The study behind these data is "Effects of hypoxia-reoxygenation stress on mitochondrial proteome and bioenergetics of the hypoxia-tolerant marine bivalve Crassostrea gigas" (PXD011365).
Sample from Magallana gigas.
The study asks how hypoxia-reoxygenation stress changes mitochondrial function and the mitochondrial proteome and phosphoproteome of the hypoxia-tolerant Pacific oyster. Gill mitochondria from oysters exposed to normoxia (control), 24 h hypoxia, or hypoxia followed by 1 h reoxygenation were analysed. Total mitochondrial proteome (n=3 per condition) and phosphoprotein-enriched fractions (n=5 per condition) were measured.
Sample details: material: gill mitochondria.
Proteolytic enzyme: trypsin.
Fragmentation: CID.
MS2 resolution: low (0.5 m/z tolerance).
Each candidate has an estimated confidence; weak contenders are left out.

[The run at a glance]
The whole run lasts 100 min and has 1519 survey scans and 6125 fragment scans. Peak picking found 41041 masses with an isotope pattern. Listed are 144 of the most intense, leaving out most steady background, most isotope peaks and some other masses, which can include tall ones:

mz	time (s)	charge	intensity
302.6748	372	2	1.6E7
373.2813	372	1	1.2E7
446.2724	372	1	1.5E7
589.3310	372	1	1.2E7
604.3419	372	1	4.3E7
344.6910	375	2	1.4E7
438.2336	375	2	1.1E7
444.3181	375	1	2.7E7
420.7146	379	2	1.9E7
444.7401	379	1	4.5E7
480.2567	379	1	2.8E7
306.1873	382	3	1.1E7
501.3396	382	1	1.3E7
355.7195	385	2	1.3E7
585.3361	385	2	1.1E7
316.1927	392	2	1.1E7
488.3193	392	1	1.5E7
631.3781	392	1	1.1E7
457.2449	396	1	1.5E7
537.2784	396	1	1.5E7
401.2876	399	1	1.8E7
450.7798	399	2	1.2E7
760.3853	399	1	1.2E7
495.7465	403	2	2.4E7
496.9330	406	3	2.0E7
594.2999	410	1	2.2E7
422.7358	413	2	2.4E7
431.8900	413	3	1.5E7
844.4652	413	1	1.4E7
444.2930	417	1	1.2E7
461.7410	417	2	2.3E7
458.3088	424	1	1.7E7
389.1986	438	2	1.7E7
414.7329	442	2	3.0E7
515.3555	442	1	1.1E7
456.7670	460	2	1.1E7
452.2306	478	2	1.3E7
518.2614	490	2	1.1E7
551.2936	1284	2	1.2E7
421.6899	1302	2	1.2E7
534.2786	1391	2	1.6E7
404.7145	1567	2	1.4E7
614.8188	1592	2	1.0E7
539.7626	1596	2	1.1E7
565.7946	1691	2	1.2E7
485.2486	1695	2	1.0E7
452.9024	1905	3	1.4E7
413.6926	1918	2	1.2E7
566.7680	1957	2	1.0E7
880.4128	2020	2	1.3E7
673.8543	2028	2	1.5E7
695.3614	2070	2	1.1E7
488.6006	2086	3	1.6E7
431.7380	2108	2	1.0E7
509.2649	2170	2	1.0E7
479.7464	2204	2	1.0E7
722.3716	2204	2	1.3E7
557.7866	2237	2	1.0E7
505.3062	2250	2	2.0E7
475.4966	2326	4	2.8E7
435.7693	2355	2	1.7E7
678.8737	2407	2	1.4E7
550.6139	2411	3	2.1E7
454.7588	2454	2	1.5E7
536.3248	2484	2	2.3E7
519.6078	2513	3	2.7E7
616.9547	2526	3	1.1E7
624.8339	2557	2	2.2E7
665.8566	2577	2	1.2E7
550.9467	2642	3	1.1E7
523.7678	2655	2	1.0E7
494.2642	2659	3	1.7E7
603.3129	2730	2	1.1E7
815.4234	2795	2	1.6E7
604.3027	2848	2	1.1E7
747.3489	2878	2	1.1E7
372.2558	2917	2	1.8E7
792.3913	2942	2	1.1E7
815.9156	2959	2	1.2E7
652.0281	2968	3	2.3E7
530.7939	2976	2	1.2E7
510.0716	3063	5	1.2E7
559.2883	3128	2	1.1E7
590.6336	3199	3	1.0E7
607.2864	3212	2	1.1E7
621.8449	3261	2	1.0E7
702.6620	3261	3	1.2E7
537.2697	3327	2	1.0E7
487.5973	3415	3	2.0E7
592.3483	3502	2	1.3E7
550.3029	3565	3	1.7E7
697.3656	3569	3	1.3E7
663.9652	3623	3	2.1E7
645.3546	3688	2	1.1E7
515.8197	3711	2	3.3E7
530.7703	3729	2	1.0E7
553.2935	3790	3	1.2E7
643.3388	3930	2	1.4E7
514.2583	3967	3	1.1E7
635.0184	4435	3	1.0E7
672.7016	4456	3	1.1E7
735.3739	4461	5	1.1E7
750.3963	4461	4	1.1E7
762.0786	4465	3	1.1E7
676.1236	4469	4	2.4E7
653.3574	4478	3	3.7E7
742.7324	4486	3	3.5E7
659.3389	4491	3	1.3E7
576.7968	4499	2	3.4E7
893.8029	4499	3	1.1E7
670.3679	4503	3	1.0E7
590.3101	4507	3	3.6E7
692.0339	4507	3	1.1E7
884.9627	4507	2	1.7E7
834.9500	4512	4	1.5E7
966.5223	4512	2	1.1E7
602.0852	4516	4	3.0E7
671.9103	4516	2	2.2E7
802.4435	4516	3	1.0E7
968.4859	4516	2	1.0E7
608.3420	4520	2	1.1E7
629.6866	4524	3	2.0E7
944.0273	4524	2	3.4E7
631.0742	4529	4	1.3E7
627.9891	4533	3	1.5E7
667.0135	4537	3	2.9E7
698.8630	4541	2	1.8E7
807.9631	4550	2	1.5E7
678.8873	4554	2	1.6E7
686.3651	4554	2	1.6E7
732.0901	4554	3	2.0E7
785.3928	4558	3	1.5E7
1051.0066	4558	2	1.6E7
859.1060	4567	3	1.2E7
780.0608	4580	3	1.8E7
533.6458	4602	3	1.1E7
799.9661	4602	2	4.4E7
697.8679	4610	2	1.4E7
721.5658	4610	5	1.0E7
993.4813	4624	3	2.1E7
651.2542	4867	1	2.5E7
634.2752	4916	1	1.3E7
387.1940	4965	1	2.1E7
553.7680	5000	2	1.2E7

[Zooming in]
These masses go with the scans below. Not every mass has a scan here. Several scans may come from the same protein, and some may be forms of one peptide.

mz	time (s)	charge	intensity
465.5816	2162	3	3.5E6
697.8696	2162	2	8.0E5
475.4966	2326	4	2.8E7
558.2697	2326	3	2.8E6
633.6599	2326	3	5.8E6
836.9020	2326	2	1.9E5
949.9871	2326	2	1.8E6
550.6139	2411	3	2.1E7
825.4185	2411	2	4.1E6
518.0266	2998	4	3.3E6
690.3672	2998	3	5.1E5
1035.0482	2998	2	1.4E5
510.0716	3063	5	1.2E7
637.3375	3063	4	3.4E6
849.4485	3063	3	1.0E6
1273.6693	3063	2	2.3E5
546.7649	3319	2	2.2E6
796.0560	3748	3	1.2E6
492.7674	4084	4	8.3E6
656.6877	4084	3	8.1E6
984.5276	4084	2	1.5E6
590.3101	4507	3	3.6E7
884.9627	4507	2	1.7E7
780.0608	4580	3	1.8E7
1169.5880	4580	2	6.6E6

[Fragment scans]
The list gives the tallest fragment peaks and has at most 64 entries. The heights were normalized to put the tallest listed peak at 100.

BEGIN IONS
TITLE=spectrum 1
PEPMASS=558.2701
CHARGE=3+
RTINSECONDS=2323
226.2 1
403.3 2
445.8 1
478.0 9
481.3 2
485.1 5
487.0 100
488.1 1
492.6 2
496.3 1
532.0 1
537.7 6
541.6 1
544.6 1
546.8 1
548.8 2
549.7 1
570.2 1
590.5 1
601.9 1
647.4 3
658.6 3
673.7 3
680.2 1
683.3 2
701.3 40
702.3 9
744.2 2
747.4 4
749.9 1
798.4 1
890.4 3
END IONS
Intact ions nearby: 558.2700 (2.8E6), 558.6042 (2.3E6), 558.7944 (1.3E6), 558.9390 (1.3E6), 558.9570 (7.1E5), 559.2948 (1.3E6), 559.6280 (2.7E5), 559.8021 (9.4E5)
Fragment matches: 747.4 y6, 487.0 y8++ +PK, 658.6 y11++ +IDD, 485.1 y12+++ +H, 701.3 b6, 478.0 y8-H2O++, 702.3 b6 13C
First choice: YGHIDDPKTQDIDR (almost certain, 99%)
From: Aconitate hydratase, mitochondrial (A0A8W8JSN8, Magallana gigas)

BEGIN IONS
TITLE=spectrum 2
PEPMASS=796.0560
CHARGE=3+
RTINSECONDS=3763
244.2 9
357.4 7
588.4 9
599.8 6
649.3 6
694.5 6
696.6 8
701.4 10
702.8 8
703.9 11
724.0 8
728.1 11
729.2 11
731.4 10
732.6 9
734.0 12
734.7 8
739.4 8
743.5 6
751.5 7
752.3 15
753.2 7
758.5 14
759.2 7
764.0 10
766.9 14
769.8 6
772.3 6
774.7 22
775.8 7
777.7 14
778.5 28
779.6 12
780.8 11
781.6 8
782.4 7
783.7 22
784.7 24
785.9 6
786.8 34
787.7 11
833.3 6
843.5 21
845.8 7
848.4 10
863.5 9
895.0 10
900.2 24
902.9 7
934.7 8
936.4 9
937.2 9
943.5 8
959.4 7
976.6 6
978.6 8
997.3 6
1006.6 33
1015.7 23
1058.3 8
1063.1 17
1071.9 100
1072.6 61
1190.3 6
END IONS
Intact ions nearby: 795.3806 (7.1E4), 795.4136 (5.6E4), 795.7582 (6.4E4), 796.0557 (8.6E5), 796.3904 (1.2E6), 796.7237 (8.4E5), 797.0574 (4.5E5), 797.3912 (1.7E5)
Fragment matches: 244.2 y2 +PK, 357.4 y3 +L, 588.4 y6 +SSG, 701.4 y7 +I, 848.4 y8 +F, 976.6 y9 +Q, 649.3 b12++, 769.8 b14++ +LQ, 843.5 b15++ +F, 900.2 b16++ +I, 943.5 b17++ +S, 1015.7 b19++ +SG, 1071.9 b20++ +L, 731.4 b7-H2O, 934.7 b17-H2O++, 1006.6 b19-H2O++, 1063.1 b20-H2O++
First choice: VAM[+31.9898]QDATAQM[+15.9949]AMLQFISSGLPK (less likely, 20%) or VAM[+31.9898]QDATAQMAM[+15.9949]LQFISSGLPK (less likely, 15%)
From: Aconitate hydratase, mitochondrial (A0A8W8JSN8, Magallana gigas), if the peptide is right

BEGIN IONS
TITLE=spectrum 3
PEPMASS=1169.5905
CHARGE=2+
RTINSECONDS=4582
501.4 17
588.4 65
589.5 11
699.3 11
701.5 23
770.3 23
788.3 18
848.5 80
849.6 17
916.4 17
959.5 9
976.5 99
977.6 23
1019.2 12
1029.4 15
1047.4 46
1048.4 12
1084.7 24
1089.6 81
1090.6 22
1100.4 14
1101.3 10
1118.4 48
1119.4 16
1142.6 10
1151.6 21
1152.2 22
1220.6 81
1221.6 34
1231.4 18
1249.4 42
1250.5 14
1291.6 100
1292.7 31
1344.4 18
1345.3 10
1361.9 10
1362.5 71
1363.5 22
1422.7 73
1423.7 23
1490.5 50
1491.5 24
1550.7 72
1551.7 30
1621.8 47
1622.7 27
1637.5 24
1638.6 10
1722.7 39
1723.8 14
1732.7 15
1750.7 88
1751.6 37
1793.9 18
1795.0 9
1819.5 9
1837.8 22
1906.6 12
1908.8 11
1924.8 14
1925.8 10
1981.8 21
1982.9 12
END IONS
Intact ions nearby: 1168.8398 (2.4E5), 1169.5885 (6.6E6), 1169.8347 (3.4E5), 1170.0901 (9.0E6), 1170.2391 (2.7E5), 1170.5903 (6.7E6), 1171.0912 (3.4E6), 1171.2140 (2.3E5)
Fragment matches: 501.4 y5, 588.4 y6 +S, 701.5 y7 +I, 848.5 y8 +F, 976.5 y9 +Q, 1089.6 y10 +L, 1220.6 y11 +M, 1291.6 y12 +A, 1422.7 y13 +M, 1550.7 y14 +Q, 1621.8 y15 +A, 1722.7 y16 +T, 1793.9 y17 +A, 1908.8 y18 +D, 1084.7 y20++ +MQ, 788.3 b8, 916.4 b9 +Q, 1047.4 b10 +M, 1118.4 b11 +A, 1249.4 b12 +M, 1362.5 b13 +L, 1490.5 b14 +Q, 1637.5 b15 +F, 1750.7 b16 +I, 1837.8 b17 +S, 1924.8 b18 +S, 1981.8 b19 +G, 959.5 y9-NH3, 699.3 b7-H2O, 770.3 b8-H2O, 1029.4 b10-H2O, 1100.4 b11-H2O, 1231.4 b12-H2O, 1732.7 b16-H2O, 1019.2 a10 or y19++, 589.5 y6 13C, 849.6 y8 13C, 977.6 y9 13C, 1048.4 b10 13C, 1090.6 y10 13C, 1119.4 b11 13C, 1221.6 y11 13C, 1250.5 b12 13C, 1292.7 y12 13C, 1363.5 b13 13C, 1423.7 y13 13C, 1491.5 b14 13C, 1551.7 y14 13C, 1622.7 y15 13C, 1638.6 b15 13C, 1723.8 y16 13C, 1751.6 b16 13C, 1795.0 y17 13C, 1925.8 b18 13C, 1982.9 b19 13C
First choice: VAMQDATAQMAMLQFISSGLPK (almost certain, 99%)
From: Aconitate hydratase, mitochondrial (A0A8W8JSN8, Magallana gigas)

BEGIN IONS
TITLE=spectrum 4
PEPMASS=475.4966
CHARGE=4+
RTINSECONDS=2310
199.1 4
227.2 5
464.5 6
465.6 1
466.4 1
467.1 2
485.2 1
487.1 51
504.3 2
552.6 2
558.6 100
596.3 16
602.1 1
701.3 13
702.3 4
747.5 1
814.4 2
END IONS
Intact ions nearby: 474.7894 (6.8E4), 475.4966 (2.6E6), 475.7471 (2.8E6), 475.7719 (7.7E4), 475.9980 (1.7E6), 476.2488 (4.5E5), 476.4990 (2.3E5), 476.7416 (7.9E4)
Fragment matches: 487.1 y8++, 558.6 y14+++, 596.3 y15+++ +L, 227.2 b2 +IL, 464.5 b8++, 199.1 a2
First choice: ILYGHIDDPKTQDIDR (highly likely, 90%)
From: Aconitate hydratase, mitochondrial (A0A8W8JSN8, Magallana gigas)

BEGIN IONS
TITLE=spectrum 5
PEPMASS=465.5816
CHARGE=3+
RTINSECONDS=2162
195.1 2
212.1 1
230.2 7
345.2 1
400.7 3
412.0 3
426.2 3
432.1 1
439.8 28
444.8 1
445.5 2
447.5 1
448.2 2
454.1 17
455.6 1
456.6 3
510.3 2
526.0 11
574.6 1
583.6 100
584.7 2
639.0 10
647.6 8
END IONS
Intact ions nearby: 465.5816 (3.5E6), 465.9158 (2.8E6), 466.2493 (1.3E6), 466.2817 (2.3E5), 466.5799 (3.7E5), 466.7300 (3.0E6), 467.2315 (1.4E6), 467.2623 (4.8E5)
Fragment matches: 412.0 y7++, 526.0 y9++ +ID, 583.6 y10++ +D, 647.6 y11++ +Q, 230.2 b2 +TQ
First choice: TQDIDRGVSYLK (almost certain, 99%)
From: Aconitate hydratase, mitochondrial (A0A8W8JSN8, Magallana gigas)

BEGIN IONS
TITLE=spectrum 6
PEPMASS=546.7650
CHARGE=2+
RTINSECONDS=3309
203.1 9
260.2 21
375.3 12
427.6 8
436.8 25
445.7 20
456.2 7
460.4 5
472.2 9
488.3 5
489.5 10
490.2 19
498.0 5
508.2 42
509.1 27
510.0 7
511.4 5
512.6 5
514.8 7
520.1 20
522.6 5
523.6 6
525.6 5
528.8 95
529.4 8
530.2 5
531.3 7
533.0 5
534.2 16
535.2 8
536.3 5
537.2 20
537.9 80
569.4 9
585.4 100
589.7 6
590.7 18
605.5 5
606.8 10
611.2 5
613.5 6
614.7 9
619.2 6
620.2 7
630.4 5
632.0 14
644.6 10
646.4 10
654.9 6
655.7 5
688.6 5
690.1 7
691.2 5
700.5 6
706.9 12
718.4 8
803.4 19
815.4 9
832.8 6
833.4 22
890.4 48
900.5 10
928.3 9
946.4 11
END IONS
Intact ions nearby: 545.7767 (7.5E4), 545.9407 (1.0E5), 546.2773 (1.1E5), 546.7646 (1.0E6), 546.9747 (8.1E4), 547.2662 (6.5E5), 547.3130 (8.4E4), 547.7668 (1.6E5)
Fragment matches: 260.2 y2 +IK, 375.3 y3 +D, 488.3 y4 +L, 585.4 y5 +P, 803.4 y6 +W[+31.9898], 890.4 y7 +S, 445.7 y7++, 489.5 y8++ +S, 203.1 b2 +DS, 508.2 b4 +SW[+31.9898], 718.4 b6 +PL, 833.4 b7 +D, 946.4 b8 +I, 490.2 b4-H2O, 815.4 b7-H2O, 928.3 b8-H2O, 537.9 prec-H2O++
First choice: DSSW[+31.9898]PLDIK (highly likely, 90%)
From: Aconitate hydratase, mitochondrial (A0A8W8JSN8, Magallana gigas)

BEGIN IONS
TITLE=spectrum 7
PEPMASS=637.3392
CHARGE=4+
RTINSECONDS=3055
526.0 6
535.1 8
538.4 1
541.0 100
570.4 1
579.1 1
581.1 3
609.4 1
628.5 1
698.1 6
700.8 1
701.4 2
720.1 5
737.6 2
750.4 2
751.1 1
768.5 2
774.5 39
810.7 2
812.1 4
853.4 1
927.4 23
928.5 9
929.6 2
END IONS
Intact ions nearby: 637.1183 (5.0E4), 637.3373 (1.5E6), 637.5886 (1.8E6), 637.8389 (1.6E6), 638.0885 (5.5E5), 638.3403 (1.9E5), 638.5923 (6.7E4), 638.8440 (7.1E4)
Fragment matches: 526.0 y9++, 698.1 y12++ +TQD, 541.0 y14+++ +PK, 774.5 y20+++, 927.4 b8, 535.1 y14-NH3+++ or y14-H2O+++, 928.5 b8 13C
First choice: ILYGHIDDPKTQDIDRGVSYLK (highly likely, 90%)
From: Aconitate hydratase, mitochondrial (A0A8W8JSN8, Magallana gigas)

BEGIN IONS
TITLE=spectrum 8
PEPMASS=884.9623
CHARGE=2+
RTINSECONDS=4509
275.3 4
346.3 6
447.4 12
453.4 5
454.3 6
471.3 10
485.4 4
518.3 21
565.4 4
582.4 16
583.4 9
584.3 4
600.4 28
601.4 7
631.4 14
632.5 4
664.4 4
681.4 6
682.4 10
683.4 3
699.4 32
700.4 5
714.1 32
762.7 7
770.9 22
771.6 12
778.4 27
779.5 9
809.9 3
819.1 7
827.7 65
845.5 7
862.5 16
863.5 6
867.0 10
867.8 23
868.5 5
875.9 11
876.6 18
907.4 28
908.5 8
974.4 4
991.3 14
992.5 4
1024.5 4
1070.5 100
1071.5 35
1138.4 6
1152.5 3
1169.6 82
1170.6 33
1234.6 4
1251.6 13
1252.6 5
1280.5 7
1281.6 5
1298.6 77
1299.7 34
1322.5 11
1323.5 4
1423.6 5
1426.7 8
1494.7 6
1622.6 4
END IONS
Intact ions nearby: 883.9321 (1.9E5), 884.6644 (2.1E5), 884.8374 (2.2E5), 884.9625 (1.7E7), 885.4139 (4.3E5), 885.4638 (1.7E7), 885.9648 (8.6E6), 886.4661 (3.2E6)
Fragment matches: 275.3 y3 +GAK, 346.3 y4 +A, 447.4 y5 +T, 518.3 y6 +A, 631.4 y7 +L, 778.4 y8 +F, 907.4 y9 +E, 1070.5 y10 +Y, 1169.6 y11 +V, 1298.6 y12 +E, 1426.7 y13 +K, 714.1 y13++, 770.9 y14++ +N, 827.7 y15++ +L, 471.3 b4, 600.4 b5 +E, 699.4 b6 +V, 862.5 b7 +Y, 991.3 b8 +E, 1138.4 b9 +F, 1251.6 b10 +L, 1322.5 b11 +A, 1423.6 b12 +T, 1494.7 b13 +A, 1622.6 b15 +GA, 1152.5 y11-NH3, 1280.5 y12-H2O, 453.4 b4-H2O, 582.4 b5-H2O, 681.4 b6-H2O, 682.4 b6-NH3, 845.5 b7-NH3, 974.4 b8-NH3, 1234.6 b10-NH3, 875.9 prec-H2O++, 601.4 b5 13C, 632.5 y7 13C, 683.4 b6-NH3 13C, 700.4 b6 13C, 779.5 y8 13C, 863.5 b7 13C, 908.5 y9 13C, 992.5 b8 13C, 1071.5 y10 13C, 1170.6 y11 13C, 1252.6 b10 13C, 1299.7 y12 13C, 1323.5 b11 13C
First choice: DLNKEVYEFLATAGAK (almost certain, 99%)
From: Aconitate hydratase, mitochondrial (A0A8W8JSN8, Magallana gigas)

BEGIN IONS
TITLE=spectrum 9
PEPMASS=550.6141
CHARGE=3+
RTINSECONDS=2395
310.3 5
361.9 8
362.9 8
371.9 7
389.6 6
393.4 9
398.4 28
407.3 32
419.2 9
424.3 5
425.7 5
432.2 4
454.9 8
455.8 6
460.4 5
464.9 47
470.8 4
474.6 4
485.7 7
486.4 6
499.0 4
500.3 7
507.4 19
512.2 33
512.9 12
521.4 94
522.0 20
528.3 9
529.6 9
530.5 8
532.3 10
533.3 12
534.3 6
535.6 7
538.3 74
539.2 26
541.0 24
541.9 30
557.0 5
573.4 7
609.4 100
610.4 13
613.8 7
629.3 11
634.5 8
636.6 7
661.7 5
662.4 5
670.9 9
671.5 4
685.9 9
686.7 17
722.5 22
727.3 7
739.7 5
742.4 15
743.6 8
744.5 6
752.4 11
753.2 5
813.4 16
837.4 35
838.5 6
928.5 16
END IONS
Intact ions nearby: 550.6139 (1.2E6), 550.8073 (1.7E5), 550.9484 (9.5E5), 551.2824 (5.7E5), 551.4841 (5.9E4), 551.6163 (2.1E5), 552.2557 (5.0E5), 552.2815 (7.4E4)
Fragment matches: 310.3 y2 +YK, 424.3 y3 +N, 538.3 y4 +N, 609.4 y5 +A, 722.5 y6 +L, 837.4 y7 +D, 419.2 y7++, 454.9 y8++ +A, 500.3 b5, 629.3 b6 +E, 742.4 b7 +L, 371.9 b7++, 813.4 b8 +A, 407.3 b8++, 928.5 b9 +D, 464.9 b9++, 521.4 b10++ +L, 557.0 b11++ +A, 613.8 b12++ +N, 670.9 b13++ +N, 752.4 b14++ +Y, 398.4 b8-H2O++, 539.2 y4 13C, 610.4 y5 13C, 743.6 b7 13C, 838.5 y7 13C
First choice: ATNRGELADLANNYK (almost certain, 99%)
From: Aconitate hydratase, mitochondrial (A0A8W8JSN8, Magallana gigas)

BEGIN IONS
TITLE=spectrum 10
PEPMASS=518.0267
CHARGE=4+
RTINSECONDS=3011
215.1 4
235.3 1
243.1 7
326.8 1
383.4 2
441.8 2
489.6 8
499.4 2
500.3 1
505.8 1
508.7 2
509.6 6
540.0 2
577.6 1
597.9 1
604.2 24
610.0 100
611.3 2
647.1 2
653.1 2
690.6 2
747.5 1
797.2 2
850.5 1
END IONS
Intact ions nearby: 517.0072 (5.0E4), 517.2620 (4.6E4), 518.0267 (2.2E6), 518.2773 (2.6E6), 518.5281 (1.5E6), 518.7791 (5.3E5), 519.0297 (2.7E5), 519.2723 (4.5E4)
Fragment matches: 489.6 y9++, 540.0 y10++ +T, 441.8 y12+++ +PF, 610.0 y17+++, 243.1 b2 +LE, 215.1 a2
First choice: LEPHVNGPFTPDLAHPISK (almost certain, 99%)
From: Aconitate hydratase, mitochondrial (A0A8W8JSN8, Magallana gigas)

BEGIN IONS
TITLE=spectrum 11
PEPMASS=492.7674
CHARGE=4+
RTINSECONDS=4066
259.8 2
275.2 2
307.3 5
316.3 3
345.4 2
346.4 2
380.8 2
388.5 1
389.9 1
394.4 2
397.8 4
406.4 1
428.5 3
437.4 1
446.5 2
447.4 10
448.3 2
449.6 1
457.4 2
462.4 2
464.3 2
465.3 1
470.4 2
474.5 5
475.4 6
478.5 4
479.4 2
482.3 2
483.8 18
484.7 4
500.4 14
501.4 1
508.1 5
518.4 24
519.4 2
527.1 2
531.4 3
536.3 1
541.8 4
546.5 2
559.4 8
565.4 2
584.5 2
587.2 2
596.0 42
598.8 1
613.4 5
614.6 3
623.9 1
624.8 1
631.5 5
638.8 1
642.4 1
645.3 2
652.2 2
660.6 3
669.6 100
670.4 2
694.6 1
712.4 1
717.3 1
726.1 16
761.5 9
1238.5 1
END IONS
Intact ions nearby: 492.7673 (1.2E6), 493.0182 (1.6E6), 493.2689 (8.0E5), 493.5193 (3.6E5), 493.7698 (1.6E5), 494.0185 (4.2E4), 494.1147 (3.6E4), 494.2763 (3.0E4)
Relative to scan 8, the neutral mass is about 199.13 Da heavier. The peaks in common include scan 8's y3, y4, y5, y6 and y7.
Fragment matches: 275.2 y3 +GAK, 346.4 y4 +A, 447.4 y5 +T, 518.4 y6 +A, 631.5 y7 +L, 316.3 y7++, 428.5 b4, 531.4 b9++, 596.0 b10++ +E, 669.6 b11++ +F, 726.1 b12++ +L, 500.4 y6-H2O, 613.4 y7-H2O, 660.6 b11-H2O++, 761.5 b13++ or y8-NH3, 448.3 y5 13C, 501.4 y6-H2O 13C, 519.4 y6 13C
First choice: AKDLNKEVYEFLATAGAK (almost certain, 99%)
From: Aconitate hydratase, mitochondrial (A0A8W8JSN8, Magallana gigas)

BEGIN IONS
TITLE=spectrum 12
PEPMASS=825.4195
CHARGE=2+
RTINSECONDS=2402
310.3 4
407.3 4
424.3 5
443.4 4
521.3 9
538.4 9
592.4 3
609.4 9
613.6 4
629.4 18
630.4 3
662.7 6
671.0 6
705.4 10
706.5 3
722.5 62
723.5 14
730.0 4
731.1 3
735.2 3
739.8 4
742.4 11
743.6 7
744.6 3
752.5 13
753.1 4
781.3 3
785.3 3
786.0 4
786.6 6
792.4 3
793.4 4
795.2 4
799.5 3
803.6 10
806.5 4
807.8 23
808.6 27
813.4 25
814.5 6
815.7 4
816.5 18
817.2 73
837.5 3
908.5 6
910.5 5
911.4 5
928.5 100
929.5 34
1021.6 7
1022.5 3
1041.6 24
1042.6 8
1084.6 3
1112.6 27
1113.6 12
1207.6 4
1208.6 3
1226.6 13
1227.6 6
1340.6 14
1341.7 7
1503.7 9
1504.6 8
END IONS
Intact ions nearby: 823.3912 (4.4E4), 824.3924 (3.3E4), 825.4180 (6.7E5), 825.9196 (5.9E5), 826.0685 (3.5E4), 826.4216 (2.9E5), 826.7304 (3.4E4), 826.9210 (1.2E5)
The same neutral mass as scan 9, at another charge and at about the same time. The peaks in common include that scan's b9, b14++, y2, y3, y4, y5, y6 and y7.
Fragment matches: 310.3 y2 +YK, 424.3 y3 +N, 538.4 y4 +N, 609.4 y5 +A, 722.5 y6 +L, 837.5 y7 +D, 908.5 y8 +A, 1021.6 y9 +L, 1207.6 y11 +GE, 443.4 b4, 629.4 b6 +GE, 742.4 b7 +L, 813.4 b8 +A, 928.5 b9 +D, 1041.6 b10 +L, 1112.6 b11 +A, 1226.6 b12 +N, 1340.6 b13 +N, 1503.7 b14 +Y, 752.5 b14++, 705.4 y6-NH3, 910.5 b9-H2O, 1084.6 a11, 521.3 y4-NH3 or b10++, 816.5 prec-H2O++, 630.4 b6 13C, 706.5 y6-NH3 13C, 723.5 y6 13C, 814.5 b8 13C, 929.5 b9 13C, 1022.5 y9 13C, 1042.6 b10 13C, 1113.6 b11 13C, 1227.6 b12 13C, 1341.7 b13 13C, 1504.6 b14 13C
First choice: ATNRGELADLANNYK (almost certain, 99%)
From: Aconitate hydratase, mitochondrial (A0A8W8JSN8, Magallana gigas)

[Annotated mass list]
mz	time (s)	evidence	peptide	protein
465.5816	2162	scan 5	TQDIDRGVSYLK	Aconitate hydratase, mitochondrial (A0A8W8JSN8)
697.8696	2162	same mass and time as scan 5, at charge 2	TQDIDRGVSYLK	Aconitate hydratase, mitochondrial (A0A8W8JSN8)
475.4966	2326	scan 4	ILYGHIDDPKTQDIDR	Aconitate hydratase, mitochondrial (A0A8W8JSN8)
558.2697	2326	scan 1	YGHIDDPKTQDIDR	Aconitate hydratase, mitochondrial (A0A8W8JSN8)
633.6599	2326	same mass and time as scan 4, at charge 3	ILYGHIDDPKTQDIDR	Aconitate hydratase, mitochondrial (A0A8W8JSN8)
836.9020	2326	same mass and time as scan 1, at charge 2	YGHIDDPKTQDIDR	Aconitate hydratase, mitochondrial (A0A8W8JSN8)
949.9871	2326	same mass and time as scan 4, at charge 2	ILYGHIDDPKTQDIDR	Aconitate hydratase, mitochondrial (A0A8W8JSN8)
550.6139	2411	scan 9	ATNRGELADLANNYK	Aconitate hydratase, mitochondrial (A0A8W8JSN8)
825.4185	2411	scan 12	ATNRGELADLANNYK	Aconitate hydratase, mitochondrial (A0A8W8JSN8)
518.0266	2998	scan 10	LEPHVNGPFTPDLAHPISK	Aconitate hydratase, mitochondrial (A0A8W8JSN8)
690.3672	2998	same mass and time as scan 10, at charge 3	LEPHVNGPFTPDLAHPISK	Aconitate hydratase, mitochondrial (A0A8W8JSN8)
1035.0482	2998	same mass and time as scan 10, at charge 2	LEPHVNGPFTPDLAHPISK	Aconitate hydratase, mitochondrial (A0A8W8JSN8)
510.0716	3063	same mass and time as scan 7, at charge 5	ILYGHIDDPKTQDIDRGVSYLK	Aconitate hydratase, mitochondrial (A0A8W8JSN8)
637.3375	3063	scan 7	ILYGHIDDPKTQDIDRGVSYLK	Aconitate hydratase, mitochondrial (A0A8W8JSN8)
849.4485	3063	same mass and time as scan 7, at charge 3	ILYGHIDDPKTQDIDRGVSYLK	Aconitate hydratase, mitochondrial (A0A8W8JSN8)
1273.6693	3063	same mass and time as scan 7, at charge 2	ILYGHIDDPKTQDIDRGVSYLK	Aconitate hydratase, mitochondrial (A0A8W8JSN8)
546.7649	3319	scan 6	DSSW[+31.9898]PLDIK	Aconitate hydratase, mitochondrial (A0A8W8JSN8)
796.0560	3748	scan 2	VAM[+31.9898]QDATAQM[+15.9949]AMLQFISSGLPK (only a guess)	Aconitate hydratase, mitochondrial (A0A8W8JSN8), if the peptide is right
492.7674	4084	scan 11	AKDLNKEVYEFLATAGAK	Aconitate hydratase, mitochondrial (A0A8W8JSN8)
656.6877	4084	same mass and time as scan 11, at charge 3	AKDLNKEVYEFLATAGAK	Aconitate hydratase, mitochondrial (A0A8W8JSN8)
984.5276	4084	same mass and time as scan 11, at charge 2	AKDLNKEVYEFLATAGAK	Aconitate hydratase, mitochondrial (A0A8W8JSN8)
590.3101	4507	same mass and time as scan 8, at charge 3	DLNKEVYEFLATAGAK	Aconitate hydratase, mitochondrial (A0A8W8JSN8)
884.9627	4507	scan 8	DLNKEVYEFLATAGAK	Aconitate hydratase, mitochondrial (A0A8W8JSN8)
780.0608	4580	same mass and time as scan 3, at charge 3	VAMQDATAQMAMLQFISSGLPK	Aconitate hydratase, mitochondrial (A0A8W8JSN8)
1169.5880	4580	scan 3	VAMQDATAQMAMLQFISSGLPK	Aconitate hydratase, mitochondrial (A0A8W8JSN8)

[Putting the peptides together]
- Scans 1, 3, 4, 5, 6, 7, 8, 9, 10, 11 and 12: 10 peptides of Aconitate hydratase, mitochondrial (A0A8W8JSN8, Magallana gigas). These scans cover residues 70-91, 97-118, 144-161, 310-324, 346-364 and 371-379 of its 783 residues. Scan 2 may belong here too.